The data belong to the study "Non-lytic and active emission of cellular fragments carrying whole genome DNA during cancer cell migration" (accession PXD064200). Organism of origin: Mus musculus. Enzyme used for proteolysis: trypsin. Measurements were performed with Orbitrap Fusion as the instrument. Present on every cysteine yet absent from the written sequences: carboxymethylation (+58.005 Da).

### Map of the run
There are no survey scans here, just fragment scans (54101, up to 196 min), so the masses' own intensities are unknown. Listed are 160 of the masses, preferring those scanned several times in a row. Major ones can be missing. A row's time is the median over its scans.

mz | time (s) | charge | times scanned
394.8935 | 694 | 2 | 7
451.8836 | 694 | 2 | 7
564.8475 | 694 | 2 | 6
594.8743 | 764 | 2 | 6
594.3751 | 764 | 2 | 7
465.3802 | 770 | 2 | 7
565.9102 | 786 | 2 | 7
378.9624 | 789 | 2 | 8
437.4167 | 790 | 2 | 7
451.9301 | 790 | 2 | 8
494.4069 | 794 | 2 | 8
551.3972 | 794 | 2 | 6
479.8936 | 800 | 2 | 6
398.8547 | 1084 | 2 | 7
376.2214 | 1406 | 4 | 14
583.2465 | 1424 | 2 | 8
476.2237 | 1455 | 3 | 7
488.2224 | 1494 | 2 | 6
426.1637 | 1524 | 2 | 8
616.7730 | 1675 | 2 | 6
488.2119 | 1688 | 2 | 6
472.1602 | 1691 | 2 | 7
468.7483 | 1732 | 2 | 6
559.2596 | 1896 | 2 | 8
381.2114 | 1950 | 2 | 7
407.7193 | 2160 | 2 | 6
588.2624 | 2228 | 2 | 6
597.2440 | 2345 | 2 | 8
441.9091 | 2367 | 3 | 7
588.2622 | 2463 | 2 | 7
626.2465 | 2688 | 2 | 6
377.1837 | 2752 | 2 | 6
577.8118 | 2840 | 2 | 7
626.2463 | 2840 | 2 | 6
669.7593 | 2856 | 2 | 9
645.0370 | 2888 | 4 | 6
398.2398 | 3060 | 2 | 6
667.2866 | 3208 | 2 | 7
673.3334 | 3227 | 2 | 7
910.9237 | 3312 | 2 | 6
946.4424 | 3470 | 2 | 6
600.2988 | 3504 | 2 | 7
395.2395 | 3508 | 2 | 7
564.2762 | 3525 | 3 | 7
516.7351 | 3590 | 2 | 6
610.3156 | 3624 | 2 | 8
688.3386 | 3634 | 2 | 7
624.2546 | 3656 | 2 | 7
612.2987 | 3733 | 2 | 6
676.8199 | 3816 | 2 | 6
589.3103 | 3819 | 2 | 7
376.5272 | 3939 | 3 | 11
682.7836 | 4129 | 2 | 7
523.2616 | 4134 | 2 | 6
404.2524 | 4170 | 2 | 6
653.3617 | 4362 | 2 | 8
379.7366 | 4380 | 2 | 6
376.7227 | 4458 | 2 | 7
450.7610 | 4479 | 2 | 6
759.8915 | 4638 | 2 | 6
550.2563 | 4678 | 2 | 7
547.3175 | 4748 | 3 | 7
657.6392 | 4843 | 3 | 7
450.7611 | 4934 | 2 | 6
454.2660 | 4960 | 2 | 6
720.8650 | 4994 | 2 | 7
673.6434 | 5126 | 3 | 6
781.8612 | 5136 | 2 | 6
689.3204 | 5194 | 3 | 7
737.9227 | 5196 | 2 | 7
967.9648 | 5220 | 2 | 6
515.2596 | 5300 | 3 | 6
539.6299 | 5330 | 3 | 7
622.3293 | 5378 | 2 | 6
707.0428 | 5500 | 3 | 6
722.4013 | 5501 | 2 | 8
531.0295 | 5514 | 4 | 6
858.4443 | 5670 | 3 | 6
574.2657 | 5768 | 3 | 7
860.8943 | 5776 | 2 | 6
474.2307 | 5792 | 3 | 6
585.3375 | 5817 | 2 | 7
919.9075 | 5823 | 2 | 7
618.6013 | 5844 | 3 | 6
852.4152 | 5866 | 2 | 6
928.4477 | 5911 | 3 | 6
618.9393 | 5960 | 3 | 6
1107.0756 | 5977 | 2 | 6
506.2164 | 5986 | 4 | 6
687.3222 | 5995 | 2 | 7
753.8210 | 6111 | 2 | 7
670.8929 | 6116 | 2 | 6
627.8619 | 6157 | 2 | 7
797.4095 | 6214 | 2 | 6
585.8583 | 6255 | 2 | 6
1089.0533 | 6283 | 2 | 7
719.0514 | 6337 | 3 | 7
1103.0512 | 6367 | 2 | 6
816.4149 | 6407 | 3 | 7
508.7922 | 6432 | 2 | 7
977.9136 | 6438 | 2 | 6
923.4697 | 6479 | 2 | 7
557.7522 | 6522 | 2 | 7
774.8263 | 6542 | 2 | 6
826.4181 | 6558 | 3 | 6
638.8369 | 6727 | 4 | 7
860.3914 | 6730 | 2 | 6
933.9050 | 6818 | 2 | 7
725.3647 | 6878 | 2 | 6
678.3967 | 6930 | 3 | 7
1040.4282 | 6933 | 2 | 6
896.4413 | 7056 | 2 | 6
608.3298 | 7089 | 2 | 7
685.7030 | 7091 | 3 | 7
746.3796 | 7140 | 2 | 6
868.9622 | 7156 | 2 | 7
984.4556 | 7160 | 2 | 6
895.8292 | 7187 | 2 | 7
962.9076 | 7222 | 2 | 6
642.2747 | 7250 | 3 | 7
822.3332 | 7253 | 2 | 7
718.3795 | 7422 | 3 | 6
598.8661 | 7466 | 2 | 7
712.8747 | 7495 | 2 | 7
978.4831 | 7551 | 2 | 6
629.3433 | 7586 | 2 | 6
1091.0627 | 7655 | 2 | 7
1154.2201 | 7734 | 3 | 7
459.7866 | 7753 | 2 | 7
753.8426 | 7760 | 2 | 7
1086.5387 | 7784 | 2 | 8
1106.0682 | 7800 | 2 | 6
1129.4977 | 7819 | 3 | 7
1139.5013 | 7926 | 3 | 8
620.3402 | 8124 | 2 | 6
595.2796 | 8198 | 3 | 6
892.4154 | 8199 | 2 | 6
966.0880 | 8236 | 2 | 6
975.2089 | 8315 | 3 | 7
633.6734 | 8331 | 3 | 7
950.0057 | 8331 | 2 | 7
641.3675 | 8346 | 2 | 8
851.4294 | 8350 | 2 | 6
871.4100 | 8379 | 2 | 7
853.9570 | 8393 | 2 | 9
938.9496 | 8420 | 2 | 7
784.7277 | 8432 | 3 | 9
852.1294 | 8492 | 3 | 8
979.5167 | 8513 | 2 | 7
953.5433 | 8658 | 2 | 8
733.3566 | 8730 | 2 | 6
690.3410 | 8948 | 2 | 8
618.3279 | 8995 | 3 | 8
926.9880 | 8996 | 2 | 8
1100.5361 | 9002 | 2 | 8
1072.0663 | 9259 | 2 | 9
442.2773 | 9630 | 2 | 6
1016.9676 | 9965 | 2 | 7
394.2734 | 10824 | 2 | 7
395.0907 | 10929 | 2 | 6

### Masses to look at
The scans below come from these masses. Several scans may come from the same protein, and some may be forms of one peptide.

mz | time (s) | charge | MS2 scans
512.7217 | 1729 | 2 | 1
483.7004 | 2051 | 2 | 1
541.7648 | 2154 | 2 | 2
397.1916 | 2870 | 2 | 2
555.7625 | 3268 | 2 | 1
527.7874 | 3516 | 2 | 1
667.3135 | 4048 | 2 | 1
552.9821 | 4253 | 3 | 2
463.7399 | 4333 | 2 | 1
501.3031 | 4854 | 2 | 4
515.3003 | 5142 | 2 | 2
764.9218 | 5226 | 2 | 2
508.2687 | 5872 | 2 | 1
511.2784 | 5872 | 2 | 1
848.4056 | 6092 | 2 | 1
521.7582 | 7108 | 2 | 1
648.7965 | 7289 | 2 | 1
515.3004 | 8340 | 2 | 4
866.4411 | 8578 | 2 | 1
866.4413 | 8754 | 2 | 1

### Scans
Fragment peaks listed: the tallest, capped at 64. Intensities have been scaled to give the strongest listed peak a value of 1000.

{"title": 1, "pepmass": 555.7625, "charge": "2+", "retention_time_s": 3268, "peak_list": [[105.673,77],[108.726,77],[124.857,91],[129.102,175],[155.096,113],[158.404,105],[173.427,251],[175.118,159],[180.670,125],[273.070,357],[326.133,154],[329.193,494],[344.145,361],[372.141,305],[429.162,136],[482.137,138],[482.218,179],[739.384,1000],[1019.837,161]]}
Proposed sequence: (fo)-EDVGQPQPGR 90%
Source protein: Transgelin-2 (Tagln2, Q9WVA4)
What each peak is:
ion	m/z
y7	739.384
y3	329.193
a3	344.145
b2	273.070
b3	372.141
y1	175.118
b4	429.162

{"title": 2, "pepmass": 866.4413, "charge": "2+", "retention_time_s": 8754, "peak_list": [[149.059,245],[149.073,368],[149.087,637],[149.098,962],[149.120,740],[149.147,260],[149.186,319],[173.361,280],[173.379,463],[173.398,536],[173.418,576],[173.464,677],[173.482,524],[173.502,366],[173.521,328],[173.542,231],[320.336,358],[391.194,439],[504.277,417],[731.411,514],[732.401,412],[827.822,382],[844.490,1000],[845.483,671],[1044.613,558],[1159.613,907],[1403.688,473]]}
Proposed sequence: GLGTDEDSILNLLTS(fo)R 30%; GLGTDEDSILNLLT(fo)SR 10%
Same sequence; the site is what is uncertain.
Source protein: Annexin A5 (Anxa5, P48036), if the peptide is right
What each peak is (best match):
ion	m/z
y7	844.490
y10	1159.613
y9	1044.613
y6	731.411
y12	1403.688
y3	391.194
y4	504.277

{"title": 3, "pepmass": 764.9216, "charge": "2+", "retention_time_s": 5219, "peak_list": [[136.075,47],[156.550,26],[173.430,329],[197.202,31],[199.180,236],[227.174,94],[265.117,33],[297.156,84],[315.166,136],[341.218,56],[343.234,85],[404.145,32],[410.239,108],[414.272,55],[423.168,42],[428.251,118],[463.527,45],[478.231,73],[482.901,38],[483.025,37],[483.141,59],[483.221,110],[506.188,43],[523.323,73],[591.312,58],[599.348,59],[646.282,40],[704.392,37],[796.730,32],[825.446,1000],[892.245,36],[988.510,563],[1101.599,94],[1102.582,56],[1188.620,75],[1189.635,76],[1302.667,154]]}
Proposed sequence: LINSLYPEGQAPVK 99%
Source protein: Transgelin-2 (Tagln2, Q9WVA4)
What each peak is:
ion	m/z
y8	825.446
y9	988.510
a2	199.180
y12	1302.667
int. INS	315.166
b4	428.251
int. PEGQA	483.221
b4-H2O	410.239
y10	1101.599
b2	227.174
y3	343.234
int. QAP	297.156
y11	1188.620
b5-H2O	523.323
int. NSLY	478.231
y6	599.348
b3	341.218
y4	414.272
immonium Y	136.075
b6	704.392

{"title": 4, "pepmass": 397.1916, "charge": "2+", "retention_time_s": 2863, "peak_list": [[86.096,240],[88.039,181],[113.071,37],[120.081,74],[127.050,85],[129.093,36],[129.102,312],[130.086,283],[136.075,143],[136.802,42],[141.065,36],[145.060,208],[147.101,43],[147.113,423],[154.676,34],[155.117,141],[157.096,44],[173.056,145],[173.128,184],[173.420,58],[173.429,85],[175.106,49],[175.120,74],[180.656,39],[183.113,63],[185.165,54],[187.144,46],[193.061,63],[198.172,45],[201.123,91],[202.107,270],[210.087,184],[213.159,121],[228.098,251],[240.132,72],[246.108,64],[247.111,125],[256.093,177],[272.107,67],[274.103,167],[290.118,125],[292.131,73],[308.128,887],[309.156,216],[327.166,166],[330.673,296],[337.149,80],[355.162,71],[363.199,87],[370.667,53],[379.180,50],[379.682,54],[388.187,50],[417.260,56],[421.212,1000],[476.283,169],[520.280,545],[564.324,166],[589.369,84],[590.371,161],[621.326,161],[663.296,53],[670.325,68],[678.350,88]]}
Proposed sequence: DGTVLCK 99%
Source protein: Transgelin-2 (Tagln2, Q9WVA4) (or a close relative)
What each peak is:
ion	m/z
y3	421.212
y2	308.128
y4	520.280
y1	147.113
y1-H2O	129.102
y6-H2O^2	330.673
y1-NH3	130.086
immonium L/I	86.096
a2	145.060
int. TV-CO	173.128
a1	88.039
b3-H2O	256.093
b3	274.103
y5	621.326
b2	173.056
y2-H2O	290.118
int. VL	213.159
int. TV	201.123
y6	678.350
b4-H2O	355.162
a3	246.108
int. TV-H2O	183.113
int. VL-CO	185.165
parent-H2O^2	388.187

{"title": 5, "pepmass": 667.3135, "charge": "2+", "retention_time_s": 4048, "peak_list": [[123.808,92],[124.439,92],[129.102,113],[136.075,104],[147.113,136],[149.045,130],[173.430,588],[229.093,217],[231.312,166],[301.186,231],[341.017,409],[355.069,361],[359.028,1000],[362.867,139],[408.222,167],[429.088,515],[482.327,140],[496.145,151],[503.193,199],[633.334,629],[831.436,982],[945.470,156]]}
Proposed sequence: LCNNPTPQFGGK 90%
Source protein: Thrombospondin-1 (Thbs1, P35441)
What each peak is:
ion	m/z
y8	831.436
y6	633.334
b4	503.193
y4	408.222
y9	945.470
y1	147.113
y1-H2O	129.102

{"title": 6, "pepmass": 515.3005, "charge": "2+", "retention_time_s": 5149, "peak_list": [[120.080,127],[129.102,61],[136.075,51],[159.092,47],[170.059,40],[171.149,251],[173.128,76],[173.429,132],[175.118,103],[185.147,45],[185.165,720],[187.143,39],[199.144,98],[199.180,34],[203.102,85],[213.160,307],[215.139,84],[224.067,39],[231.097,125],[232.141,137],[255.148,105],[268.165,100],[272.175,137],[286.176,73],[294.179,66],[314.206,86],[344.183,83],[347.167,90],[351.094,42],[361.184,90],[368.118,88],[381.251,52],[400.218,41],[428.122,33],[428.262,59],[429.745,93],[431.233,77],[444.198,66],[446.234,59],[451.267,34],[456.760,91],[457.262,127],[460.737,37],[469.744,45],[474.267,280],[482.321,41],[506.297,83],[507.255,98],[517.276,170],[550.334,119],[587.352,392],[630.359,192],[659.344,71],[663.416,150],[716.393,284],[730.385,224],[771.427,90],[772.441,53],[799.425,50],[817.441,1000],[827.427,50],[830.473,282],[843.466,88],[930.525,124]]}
Proposed sequence: VLTEIIAS(fo)R 90%
Source protein: Annexin A5 (Anxa5, P48036)
What each peak is:
ion	m/z
y7	817.441
a2	185.165
y5	587.352
b2	213.160
y6	716.393
y4	474.267
int. LTEI	457.262
int. TE	231.097
y8	930.525
y1	175.118
y8-H2O^2	456.760
y3	361.184
b3	314.206
int. TE-CO	203.102
int. LT	215.139
parent-H2O^2	506.297
int. LTE	344.183
y5^2	294.179
y7-H2O	799.425
y7-H2O^2	400.218
int. LT-CO	187.143

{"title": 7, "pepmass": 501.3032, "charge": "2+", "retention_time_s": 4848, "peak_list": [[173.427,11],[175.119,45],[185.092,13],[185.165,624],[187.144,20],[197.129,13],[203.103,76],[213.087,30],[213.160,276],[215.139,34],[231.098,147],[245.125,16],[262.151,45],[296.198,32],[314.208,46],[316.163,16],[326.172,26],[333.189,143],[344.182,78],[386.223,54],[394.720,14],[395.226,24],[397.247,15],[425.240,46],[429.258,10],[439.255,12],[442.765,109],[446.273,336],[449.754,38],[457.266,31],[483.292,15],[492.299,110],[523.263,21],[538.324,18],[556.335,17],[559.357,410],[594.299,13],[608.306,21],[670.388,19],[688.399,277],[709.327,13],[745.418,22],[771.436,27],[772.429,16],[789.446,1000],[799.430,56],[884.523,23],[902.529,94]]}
Relative to scan 6, the neutral mass is about 27.99 Da lighter. The peaks in common include that scan's b2, b3 and y1. Moved by the same mass: scan 6's y3 to 333.189, y4 to 446.273, y5 to 559.357, y6 to 688.399, y7 to 789.446.
Proposed sequence: VLTEIIASR 99%
Source protein: Annexin A5 (Anxa5, P48036)
What each peak is:
ion	m/z
y7	789.446
a2	185.165
y5	559.357
y4	446.273
y6	688.399
b2	213.160
int. TE	231.098
y3	333.189
parent-H2O^2	492.299
y8-H2O^2	442.765
y8	902.529
int. LTE	344.182
int. TE-CO	203.103
y7-H2O^2	386.223
b3	314.208
b4-H2O	425.240
y1	175.119
y2	262.151
int. LT	215.139
b3-H2O	296.198
int. LTEI	457.266
int. TE-H2O	213.087
y7-H2O	771.436
int. LTE-H2O	326.172
y7^2	395.226
y8-H2O	884.523
int. LT-CO	187.144
y6-H2O	670.388
b5-H2O	538.324
b5	556.335
y2-NH3	245.125
y3-NH3	316.163
int. LT-H2O	197.129

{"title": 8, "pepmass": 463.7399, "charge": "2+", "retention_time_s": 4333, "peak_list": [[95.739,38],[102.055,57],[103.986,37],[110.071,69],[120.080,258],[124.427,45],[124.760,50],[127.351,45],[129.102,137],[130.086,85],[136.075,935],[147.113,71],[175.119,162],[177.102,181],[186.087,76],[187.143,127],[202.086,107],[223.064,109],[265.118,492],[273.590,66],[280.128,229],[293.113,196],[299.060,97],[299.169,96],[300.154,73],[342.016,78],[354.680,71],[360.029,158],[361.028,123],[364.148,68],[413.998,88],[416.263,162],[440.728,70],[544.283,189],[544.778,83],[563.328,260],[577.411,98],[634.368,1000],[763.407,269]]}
Proposed sequence: YEAFLQR 80%
Source protein: Unconventional myosin-Ic (Myo1c, Q9WTI7), if the peptide is right
What each peak is:
ion	m/z
y5	634.368
immonium Y	136.075
a2	265.118
y6	763.407
y4	563.328
immonium F	120.080
b2	293.113
y3	416.263
y1	175.119
b3	364.148
immonium E	102.055

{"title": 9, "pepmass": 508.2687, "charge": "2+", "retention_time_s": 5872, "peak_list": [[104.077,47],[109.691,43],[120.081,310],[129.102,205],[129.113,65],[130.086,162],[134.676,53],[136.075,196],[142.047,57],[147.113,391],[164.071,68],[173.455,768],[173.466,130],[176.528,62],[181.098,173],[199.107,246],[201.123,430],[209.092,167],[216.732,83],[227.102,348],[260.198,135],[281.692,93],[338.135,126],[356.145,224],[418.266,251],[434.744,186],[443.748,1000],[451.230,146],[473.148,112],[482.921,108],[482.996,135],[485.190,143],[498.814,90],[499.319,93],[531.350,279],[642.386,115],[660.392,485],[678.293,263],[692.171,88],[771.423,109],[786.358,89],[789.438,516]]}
Proposed sequence: (fo)-TPEELSAIK 85%; T(fo)PEELSAIK 5%
Same sequence; the site is what is uncertain.
Source protein: Annexin A5 (Anxa5, P48036)
What each peak is (best match):
ion	m/z
y8^2	443.748
y7	789.438
y6	660.392
y4-NH3^2	201.123
y1	147.113
b2	227.102
y5	531.350
y4	418.266
a2	199.107
b3	356.145
y1-H2O	129.102
y8-H2O^2	434.744
b2-H2O	209.092
y1-NH3	130.086
b4	485.190
y2	260.198
b3-H2O	338.135
y6-H2O	642.386
y7-H2O	771.423

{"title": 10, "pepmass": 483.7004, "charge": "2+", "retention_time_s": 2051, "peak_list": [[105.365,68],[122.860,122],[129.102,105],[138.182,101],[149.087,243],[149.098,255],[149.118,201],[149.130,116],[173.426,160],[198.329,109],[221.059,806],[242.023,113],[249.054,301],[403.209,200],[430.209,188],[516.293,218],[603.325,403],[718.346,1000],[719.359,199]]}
Proposed sequence: SCDSLNNR 99%
Source protein: Thrombospondin-1 (Thbs1, P35441)
What each peak is:
ion	m/z
y6	718.346
a2	221.059
y5	603.325
b2	249.054
y4	516.293
y3	403.209

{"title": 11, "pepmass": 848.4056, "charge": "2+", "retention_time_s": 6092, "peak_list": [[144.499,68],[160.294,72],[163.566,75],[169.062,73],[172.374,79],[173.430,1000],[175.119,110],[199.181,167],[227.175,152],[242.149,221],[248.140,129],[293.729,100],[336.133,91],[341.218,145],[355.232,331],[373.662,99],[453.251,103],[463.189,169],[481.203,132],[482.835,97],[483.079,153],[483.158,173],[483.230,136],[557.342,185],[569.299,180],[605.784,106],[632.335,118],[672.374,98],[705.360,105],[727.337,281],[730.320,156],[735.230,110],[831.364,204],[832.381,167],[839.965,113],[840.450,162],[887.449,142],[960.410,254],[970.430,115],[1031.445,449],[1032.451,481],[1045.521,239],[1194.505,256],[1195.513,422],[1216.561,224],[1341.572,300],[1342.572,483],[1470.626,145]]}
Proposed sequence: LLQFYAETCPAPER 99%
Source protein: Unconventional myosin-Ic (Myo1c, Q9WTI7)
What each peak is:
ion	m/z
y11+i	1342.572
y9+i	1032.451
y9	1031.445
b3	355.232
y11	1341.572
y10	1194.505
y8	960.410
y7	831.364
y5	569.299
a2	199.181
y6	730.320
b2	227.175
y1	175.119

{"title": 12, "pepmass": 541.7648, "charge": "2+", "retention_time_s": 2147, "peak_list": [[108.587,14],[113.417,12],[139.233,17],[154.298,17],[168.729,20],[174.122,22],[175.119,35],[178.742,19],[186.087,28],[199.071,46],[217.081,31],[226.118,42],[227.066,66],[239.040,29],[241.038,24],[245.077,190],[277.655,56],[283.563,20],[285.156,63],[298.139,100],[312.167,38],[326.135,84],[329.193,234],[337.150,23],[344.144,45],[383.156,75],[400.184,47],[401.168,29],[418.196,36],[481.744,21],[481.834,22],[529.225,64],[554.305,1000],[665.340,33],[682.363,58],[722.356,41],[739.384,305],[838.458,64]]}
Compared with scan 1, this peptide measures about 28.00 Da lighter. Recurring here: scan 1's y1, y3 and y7. Shifted by that mass: that scan's b2 to 245.077, b3 to 344.144, b4 to 401.168.
Proposed sequence: EDVGQPQPGR 99%
Source protein: Transgelin-2 (Tagln2, Q9WVA4)
What each peak is:
ion	m/z
y5	554.305
y7	739.384
y3	329.193
b2	245.077
b3-H2O	326.135
b4-H2O	383.156
b2-H2O	227.066
y8	838.458
b5	529.225
int. VGQ	285.156
y6	682.363
y5^2	277.655
int. DVGQ	400.184
b3	344.144
int. QP	226.118
y7-NH3	722.356
y3-NH3	312.167
y1	175.119
y6-NH3	665.340
a2	217.081
b4	401.168
int. GQ	186.087

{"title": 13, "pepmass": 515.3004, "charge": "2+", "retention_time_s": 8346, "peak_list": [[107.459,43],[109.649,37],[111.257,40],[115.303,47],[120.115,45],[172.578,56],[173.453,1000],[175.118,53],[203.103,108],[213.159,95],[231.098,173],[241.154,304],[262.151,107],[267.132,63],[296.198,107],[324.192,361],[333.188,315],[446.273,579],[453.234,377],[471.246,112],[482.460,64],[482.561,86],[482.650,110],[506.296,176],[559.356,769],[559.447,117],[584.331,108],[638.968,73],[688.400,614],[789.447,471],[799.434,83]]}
Against scan 7, this peptide measures about 27.99 Da heavier. The peaks in common include that scan's y1, y2, y3, y4, y5, y6 and y7. Moved by the same mass: scan 7's b2 to 241.154, b5 to 584.331.
Proposed sequence: (fo)-VLTEIIASR 90%
Source protein: Annexin A5 (Anxa5, P48036)
What each peak is:
ion	m/z
y5	559.356
y6	688.400
y4	446.273
y7	789.447
b4-H2O	453.234
b3-H2O	324.192
y3	333.188
b2	241.154
parent-H2O^2	506.296
int. TE	231.098
b4	471.246
int. TE-CO	203.103
b5	584.331
y2	262.151
a2	213.159
y1	175.118

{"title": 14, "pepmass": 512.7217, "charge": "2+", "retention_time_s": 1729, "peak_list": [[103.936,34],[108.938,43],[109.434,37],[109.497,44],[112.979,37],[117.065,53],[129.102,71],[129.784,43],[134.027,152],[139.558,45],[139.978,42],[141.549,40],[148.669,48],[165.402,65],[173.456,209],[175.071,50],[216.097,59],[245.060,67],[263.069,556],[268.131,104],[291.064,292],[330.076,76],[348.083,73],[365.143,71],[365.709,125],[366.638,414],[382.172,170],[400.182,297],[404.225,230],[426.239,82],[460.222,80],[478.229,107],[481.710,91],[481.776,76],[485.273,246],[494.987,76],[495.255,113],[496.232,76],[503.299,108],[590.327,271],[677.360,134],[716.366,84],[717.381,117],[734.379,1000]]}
Proposed sequence: CEGSSVQTR 99%
Source protein: Thrombospondin-1 (Thbs1, P35441)
What each peak is:
ion	m/z
y7	734.379
a2	263.069
b2	291.064
y5	590.327
y3	404.225
a1	134.027
y6	677.360
y4	503.299
y7-H2O	716.366
b3-H2O	330.076
b3	348.083
int. SS	175.071

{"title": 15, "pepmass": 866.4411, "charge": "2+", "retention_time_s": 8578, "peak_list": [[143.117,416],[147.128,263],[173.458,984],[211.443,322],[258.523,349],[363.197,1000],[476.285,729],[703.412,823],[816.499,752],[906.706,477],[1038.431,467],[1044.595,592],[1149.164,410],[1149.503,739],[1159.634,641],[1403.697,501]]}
Proposed sequence: GLGTDEDS(fo)ILNLLTSR 40%
Source protein: Annexin A5 (Anxa5, P48036), if the peptide is right
What each peak is:
ion	m/z
y3	363.197
y6	703.412
y7	816.499
y4	476.285
y10	1159.634
y9	1044.595
y12	1403.697
a2	143.117

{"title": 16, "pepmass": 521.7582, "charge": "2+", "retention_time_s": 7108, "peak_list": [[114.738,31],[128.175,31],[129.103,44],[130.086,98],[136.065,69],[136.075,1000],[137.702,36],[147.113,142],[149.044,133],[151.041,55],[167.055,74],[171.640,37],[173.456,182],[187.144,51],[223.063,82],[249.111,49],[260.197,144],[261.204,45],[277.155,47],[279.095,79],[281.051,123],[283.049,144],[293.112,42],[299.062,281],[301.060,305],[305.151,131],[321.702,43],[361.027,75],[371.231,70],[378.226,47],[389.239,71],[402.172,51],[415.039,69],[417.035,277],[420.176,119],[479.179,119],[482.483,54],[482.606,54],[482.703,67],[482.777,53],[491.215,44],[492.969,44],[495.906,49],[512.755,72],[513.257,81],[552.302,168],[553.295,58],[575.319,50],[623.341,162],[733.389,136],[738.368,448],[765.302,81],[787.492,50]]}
Proposed sequence: (fo)-LYDAYELK 80%
Source protein: Annexin A5 (Anxa5, P48036), if the peptide is right
What each peak is:
ion	m/z
immonium Y	136.075
y6	738.368
y4	552.302
y5	623.341
y2	260.197
y1	147.113
b2	305.151
b3	420.176
int. DAYE	479.179
y1-NH3	130.086
b6-H2O	765.302
parent-H2O^2+i	513.257
parent-H2O^2	512.755
y3	389.239
y3-H2O	371.231
a2	277.155
b4	491.215
y1-H2O	129.103
int. YE	293.112

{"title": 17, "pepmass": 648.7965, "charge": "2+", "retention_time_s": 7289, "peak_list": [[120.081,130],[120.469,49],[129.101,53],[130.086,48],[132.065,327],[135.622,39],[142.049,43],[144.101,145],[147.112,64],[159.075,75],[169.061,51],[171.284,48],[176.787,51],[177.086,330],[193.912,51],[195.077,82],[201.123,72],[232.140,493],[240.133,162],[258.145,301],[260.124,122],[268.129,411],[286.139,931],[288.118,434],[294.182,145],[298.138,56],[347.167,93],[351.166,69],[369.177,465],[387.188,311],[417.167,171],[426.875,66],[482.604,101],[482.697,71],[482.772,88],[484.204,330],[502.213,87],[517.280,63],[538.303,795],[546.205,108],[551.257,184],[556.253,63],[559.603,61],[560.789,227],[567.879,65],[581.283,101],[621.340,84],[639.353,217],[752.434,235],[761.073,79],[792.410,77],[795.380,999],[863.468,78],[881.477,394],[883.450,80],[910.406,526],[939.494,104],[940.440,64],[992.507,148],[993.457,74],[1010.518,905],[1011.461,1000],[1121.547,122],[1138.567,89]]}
Proposed sequence: (fo)-GTVTDFPGFDGR 80%; GT(fo)VTDFPGFDGR 10%
Same sequence; the site is what is uncertain.
Source protein: Annexin A5 (Anxa5, P48036)
What each peak is (best match):
ion	m/z
y9	1011.461
y7	795.380
b3	286.139
y8	910.406
y2	232.140
b4-H2O	369.177
b3-H2O	268.129
b5-H2O	484.204
b4	387.188
a3	258.145
y5	551.257
immonium F	120.081
y3	347.167
b5	502.213
a2	159.075
int. TV	201.123
b2-H2O	169.061

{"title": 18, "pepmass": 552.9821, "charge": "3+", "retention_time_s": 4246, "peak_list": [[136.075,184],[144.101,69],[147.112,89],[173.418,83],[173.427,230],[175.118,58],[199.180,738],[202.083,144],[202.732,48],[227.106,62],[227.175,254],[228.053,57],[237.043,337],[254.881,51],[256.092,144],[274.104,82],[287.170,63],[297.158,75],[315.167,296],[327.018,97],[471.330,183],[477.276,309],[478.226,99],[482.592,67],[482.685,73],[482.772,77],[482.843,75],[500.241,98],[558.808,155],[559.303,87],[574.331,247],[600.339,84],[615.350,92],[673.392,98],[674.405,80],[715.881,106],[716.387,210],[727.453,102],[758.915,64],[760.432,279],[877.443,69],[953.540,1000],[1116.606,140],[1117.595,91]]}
Against scan 3, the neutral mass is about 128.10 Da heavier. Recurring here: that scan's b2. Moved by the same mass: that scan's y3 to 471.330 (y4 here), y6 to 727.453 (y7 here), y8 to 953.540 (y9 here), y9 to 1116.606 (y10 here).
Proposed sequence: LINSLYPEGQAPVKK 99%
Source protein: Transgelin-2 (Tagln2, Q9WVA4)
What each peak is:
ion	m/z
y9	953.540
a2	199.180
y9^2	477.276
int. INS	315.167
b2	227.175
immonium Y	136.075
y4	471.330
y10^2	558.808
int. NS	202.083
y10	1116.606
y13^2	715.881
y7	727.453
y11^2	615.350
y1	147.112
int. QAP	297.158

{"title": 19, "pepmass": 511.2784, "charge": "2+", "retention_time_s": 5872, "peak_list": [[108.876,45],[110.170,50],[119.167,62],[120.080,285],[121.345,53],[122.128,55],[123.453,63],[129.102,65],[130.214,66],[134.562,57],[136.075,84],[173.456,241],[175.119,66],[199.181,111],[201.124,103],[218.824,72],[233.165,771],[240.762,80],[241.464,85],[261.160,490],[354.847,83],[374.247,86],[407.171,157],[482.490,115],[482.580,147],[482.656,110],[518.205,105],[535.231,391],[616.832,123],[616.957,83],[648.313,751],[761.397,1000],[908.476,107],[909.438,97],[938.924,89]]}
Proposed sequence: LFIIQACR 98%
Source protein: Caspase-3 (Casp3, P70677) (or a close relative)
What each peak is:
ion	m/z
y6	761.397
a2	233.165
y5	648.313
b2	261.160
y4	535.231
immonium F	120.080
y3	407.171
y4-NH3	518.205
b3	374.247
y1	175.119

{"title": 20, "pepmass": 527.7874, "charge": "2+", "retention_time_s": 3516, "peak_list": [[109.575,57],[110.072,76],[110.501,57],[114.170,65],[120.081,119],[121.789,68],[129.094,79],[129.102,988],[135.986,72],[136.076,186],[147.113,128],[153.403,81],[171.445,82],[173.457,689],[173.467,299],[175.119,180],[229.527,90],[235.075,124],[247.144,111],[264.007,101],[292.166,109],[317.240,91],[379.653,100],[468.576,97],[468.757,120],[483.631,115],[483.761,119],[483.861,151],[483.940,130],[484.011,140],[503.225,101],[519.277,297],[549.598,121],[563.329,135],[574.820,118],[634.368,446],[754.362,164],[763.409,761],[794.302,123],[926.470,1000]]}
Proposed sequence: KYEAFLQR 99%
Source protein: Unconventional myosin-Ic (Myo1c, Q9WTI7)
What each peak is:
ion	m/z
y7	926.470
y6	763.409
y5	634.368
parent-NH3^2	519.277
immonium Y	136.076
y1	175.119
y4	563.329
immonium F	120.081
b2	292.166

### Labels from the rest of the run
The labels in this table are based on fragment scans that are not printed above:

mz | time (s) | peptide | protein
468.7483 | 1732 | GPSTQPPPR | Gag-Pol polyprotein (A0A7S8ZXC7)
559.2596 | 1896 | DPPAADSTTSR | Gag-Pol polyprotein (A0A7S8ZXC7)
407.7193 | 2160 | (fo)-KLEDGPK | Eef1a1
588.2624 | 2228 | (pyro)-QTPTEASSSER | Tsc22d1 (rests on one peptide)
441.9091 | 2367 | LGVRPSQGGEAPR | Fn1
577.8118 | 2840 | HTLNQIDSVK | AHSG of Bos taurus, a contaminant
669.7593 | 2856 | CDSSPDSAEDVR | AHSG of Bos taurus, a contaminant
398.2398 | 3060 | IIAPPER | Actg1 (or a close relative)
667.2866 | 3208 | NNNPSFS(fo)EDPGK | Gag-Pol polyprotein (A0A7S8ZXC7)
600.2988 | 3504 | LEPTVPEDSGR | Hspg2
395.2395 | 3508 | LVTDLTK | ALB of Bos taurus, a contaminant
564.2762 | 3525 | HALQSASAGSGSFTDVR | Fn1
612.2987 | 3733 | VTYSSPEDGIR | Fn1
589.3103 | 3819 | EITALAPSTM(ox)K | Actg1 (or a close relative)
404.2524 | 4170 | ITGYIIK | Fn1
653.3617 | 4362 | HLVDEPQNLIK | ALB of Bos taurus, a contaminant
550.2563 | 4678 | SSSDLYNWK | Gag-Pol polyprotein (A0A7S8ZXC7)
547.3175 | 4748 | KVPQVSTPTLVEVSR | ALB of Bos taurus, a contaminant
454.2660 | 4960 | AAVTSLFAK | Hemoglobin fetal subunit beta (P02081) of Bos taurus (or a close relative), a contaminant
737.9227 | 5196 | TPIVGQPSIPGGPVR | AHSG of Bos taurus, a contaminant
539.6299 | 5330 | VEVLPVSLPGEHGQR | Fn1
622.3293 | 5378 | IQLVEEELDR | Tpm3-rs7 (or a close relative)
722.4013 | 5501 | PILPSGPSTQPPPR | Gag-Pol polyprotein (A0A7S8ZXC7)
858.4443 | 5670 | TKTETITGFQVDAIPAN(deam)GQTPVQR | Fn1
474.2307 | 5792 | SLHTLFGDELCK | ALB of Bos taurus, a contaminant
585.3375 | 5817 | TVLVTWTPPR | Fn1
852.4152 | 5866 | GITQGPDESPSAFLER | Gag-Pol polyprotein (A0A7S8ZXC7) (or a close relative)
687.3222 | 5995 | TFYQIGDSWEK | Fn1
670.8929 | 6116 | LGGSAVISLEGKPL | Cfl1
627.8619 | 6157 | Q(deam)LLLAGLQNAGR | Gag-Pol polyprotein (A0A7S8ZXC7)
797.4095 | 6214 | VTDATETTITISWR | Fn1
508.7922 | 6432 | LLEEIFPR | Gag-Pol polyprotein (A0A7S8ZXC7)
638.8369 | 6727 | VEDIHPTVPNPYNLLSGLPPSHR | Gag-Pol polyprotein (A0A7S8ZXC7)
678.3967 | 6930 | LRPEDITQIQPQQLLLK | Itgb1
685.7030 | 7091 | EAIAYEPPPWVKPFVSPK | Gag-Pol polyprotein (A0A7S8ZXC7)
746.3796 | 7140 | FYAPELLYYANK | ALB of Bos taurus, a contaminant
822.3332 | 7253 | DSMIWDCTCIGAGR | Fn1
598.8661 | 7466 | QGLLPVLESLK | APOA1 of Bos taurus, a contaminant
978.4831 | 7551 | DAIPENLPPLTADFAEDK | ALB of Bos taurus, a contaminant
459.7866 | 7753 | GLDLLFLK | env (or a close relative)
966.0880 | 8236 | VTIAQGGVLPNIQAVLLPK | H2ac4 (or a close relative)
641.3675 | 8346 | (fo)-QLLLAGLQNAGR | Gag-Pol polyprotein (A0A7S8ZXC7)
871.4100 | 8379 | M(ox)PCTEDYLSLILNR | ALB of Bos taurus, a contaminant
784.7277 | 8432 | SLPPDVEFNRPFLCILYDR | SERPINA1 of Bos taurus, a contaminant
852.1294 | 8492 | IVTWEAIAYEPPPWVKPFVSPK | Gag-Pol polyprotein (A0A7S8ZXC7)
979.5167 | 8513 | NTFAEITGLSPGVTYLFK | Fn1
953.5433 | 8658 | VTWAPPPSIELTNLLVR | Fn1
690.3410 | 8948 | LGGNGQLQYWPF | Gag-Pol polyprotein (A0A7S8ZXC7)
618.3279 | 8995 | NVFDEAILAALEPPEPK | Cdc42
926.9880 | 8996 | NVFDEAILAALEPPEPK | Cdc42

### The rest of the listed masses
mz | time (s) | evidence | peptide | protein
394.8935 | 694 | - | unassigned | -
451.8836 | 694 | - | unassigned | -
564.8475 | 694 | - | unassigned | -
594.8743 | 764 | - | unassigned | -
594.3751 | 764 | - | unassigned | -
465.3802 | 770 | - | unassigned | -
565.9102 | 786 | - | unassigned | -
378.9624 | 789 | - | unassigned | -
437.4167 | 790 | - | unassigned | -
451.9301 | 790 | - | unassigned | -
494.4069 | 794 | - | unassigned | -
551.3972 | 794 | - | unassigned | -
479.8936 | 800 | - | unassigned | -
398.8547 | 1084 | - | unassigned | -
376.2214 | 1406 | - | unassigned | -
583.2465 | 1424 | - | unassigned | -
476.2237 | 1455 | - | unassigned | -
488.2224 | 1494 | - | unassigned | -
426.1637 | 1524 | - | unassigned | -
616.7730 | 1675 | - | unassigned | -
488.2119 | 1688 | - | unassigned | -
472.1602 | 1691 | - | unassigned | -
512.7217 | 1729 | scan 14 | CEGSSVQTR | Thbs1
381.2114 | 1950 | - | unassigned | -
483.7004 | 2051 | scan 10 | SCDSLNNR | Thbs1
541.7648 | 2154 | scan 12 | EDVGQPQPGR | Tagln2
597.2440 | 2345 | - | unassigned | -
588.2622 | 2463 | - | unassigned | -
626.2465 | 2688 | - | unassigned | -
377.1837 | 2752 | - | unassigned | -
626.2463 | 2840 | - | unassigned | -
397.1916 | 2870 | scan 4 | DGTVLCK | Tagln2 (or a close relative)
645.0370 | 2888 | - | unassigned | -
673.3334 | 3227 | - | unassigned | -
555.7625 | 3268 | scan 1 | (fo)-EDVGQPQPGR | Tagln2
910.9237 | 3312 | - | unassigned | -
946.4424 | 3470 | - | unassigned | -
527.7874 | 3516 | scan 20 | KYEAFLQR | Myo1c
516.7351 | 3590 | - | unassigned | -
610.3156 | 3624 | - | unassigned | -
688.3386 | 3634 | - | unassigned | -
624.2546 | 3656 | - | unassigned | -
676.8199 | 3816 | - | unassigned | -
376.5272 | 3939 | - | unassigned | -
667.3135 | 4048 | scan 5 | LCNNPTPQFGGK | Thbs1
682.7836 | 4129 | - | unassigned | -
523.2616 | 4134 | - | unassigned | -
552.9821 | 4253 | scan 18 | LINSLYPEGQAPVKK | Tagln2
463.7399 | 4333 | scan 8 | YEAFLQR (uncertain) | Myo1c, if the peptide is right
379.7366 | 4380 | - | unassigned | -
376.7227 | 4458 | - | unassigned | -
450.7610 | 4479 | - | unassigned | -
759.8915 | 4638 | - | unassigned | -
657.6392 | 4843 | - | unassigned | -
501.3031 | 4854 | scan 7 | VLTEIIASR | Anxa5
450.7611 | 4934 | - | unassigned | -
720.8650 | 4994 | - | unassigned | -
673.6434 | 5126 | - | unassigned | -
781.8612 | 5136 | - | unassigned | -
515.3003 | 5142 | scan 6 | VLTEIIAS(fo)R | Anxa5
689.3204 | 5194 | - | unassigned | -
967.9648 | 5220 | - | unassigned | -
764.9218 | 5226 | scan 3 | LINSLYPEGQAPVK | Tagln2
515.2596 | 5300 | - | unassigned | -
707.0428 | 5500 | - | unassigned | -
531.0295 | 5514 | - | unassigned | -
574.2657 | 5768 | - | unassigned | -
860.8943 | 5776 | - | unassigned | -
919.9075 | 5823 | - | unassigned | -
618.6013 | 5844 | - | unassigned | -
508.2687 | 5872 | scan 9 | (fo)-TPEELSAIK (site uncertain) | Anxa5
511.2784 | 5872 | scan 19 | LFIIQACR | Casp3 (or a close relative)
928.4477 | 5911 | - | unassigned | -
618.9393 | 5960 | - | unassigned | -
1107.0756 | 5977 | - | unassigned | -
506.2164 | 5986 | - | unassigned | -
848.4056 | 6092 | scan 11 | LLQFYAETCPAPER | Myo1c
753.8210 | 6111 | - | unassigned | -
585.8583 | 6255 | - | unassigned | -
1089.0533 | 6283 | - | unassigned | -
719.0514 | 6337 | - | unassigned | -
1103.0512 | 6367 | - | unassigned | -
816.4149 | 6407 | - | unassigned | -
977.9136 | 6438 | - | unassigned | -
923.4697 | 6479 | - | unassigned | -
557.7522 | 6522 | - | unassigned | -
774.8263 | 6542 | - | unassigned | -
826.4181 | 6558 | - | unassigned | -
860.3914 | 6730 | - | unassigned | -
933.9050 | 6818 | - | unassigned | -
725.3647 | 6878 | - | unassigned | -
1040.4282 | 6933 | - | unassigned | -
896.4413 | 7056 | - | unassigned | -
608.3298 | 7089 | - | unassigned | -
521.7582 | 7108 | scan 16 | (fo)-LYDAYELK (uncertain) | Anxa5, if the peptide is right
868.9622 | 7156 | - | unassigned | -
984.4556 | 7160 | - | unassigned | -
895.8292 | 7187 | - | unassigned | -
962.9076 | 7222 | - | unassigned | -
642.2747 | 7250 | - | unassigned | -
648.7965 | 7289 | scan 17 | (fo)-GTVTDFPGFDGR (site uncertain) | Anxa5
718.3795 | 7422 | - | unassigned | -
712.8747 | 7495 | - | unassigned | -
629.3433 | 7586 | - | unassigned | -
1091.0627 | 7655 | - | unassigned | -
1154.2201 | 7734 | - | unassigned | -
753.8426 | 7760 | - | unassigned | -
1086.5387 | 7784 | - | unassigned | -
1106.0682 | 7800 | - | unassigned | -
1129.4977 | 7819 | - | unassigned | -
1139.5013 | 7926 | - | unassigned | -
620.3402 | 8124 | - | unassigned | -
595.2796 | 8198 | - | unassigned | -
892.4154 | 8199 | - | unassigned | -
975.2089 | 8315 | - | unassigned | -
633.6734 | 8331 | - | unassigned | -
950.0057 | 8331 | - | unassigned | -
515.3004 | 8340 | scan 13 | (fo)-VLTEIIASR | Anxa5
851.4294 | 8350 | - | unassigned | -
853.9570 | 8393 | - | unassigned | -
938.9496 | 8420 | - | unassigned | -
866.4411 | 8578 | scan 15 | GLGTDEDS(fo)ILNLLTSR (only a guess) | Anxa5, if the peptide is right
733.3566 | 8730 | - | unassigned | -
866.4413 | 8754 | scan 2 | GLGTDEDSILNLLTS(fo)R (only a guess) | Anxa5, if the peptide is right
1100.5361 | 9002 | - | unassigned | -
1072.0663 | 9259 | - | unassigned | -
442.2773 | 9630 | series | likely a PEG-type polymer or detergent, one of a series 44.026 Da apart in neutral mass | -
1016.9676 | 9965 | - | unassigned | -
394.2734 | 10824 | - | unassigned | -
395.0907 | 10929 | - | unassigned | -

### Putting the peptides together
- Scans 1, 3, 4, 12 and 18: 4 peptides of Transgelin-2 (Tagln2, Q9WVA4). These scans cover residues 40-49 and 58-79 of its 199 residues. 1 of the peptides could also come from a close relative.
- Scans 5, 10 and 14: 3 peptides of Thrombospondin-1 (Thbs1, P35441). These scans cover residues 405-421 and 518-529 of its 1170 residues.
- Scans 6, 7, 9, 13 and 17: 3 peptides of Annexin A5 (Anxa5, P48036). These scans cover residues 5-16 and 107-124 of its 319 residues. Scans 2, 15 and 16 may belong here too.
- Scans 11 and 20: 2 peptides of Unconventional myosin-Ic (Myo1c, Q9WTI7). These scans cover residues 153-166 and 667-674 of its 1063 residues. Scan 8 may belong here too.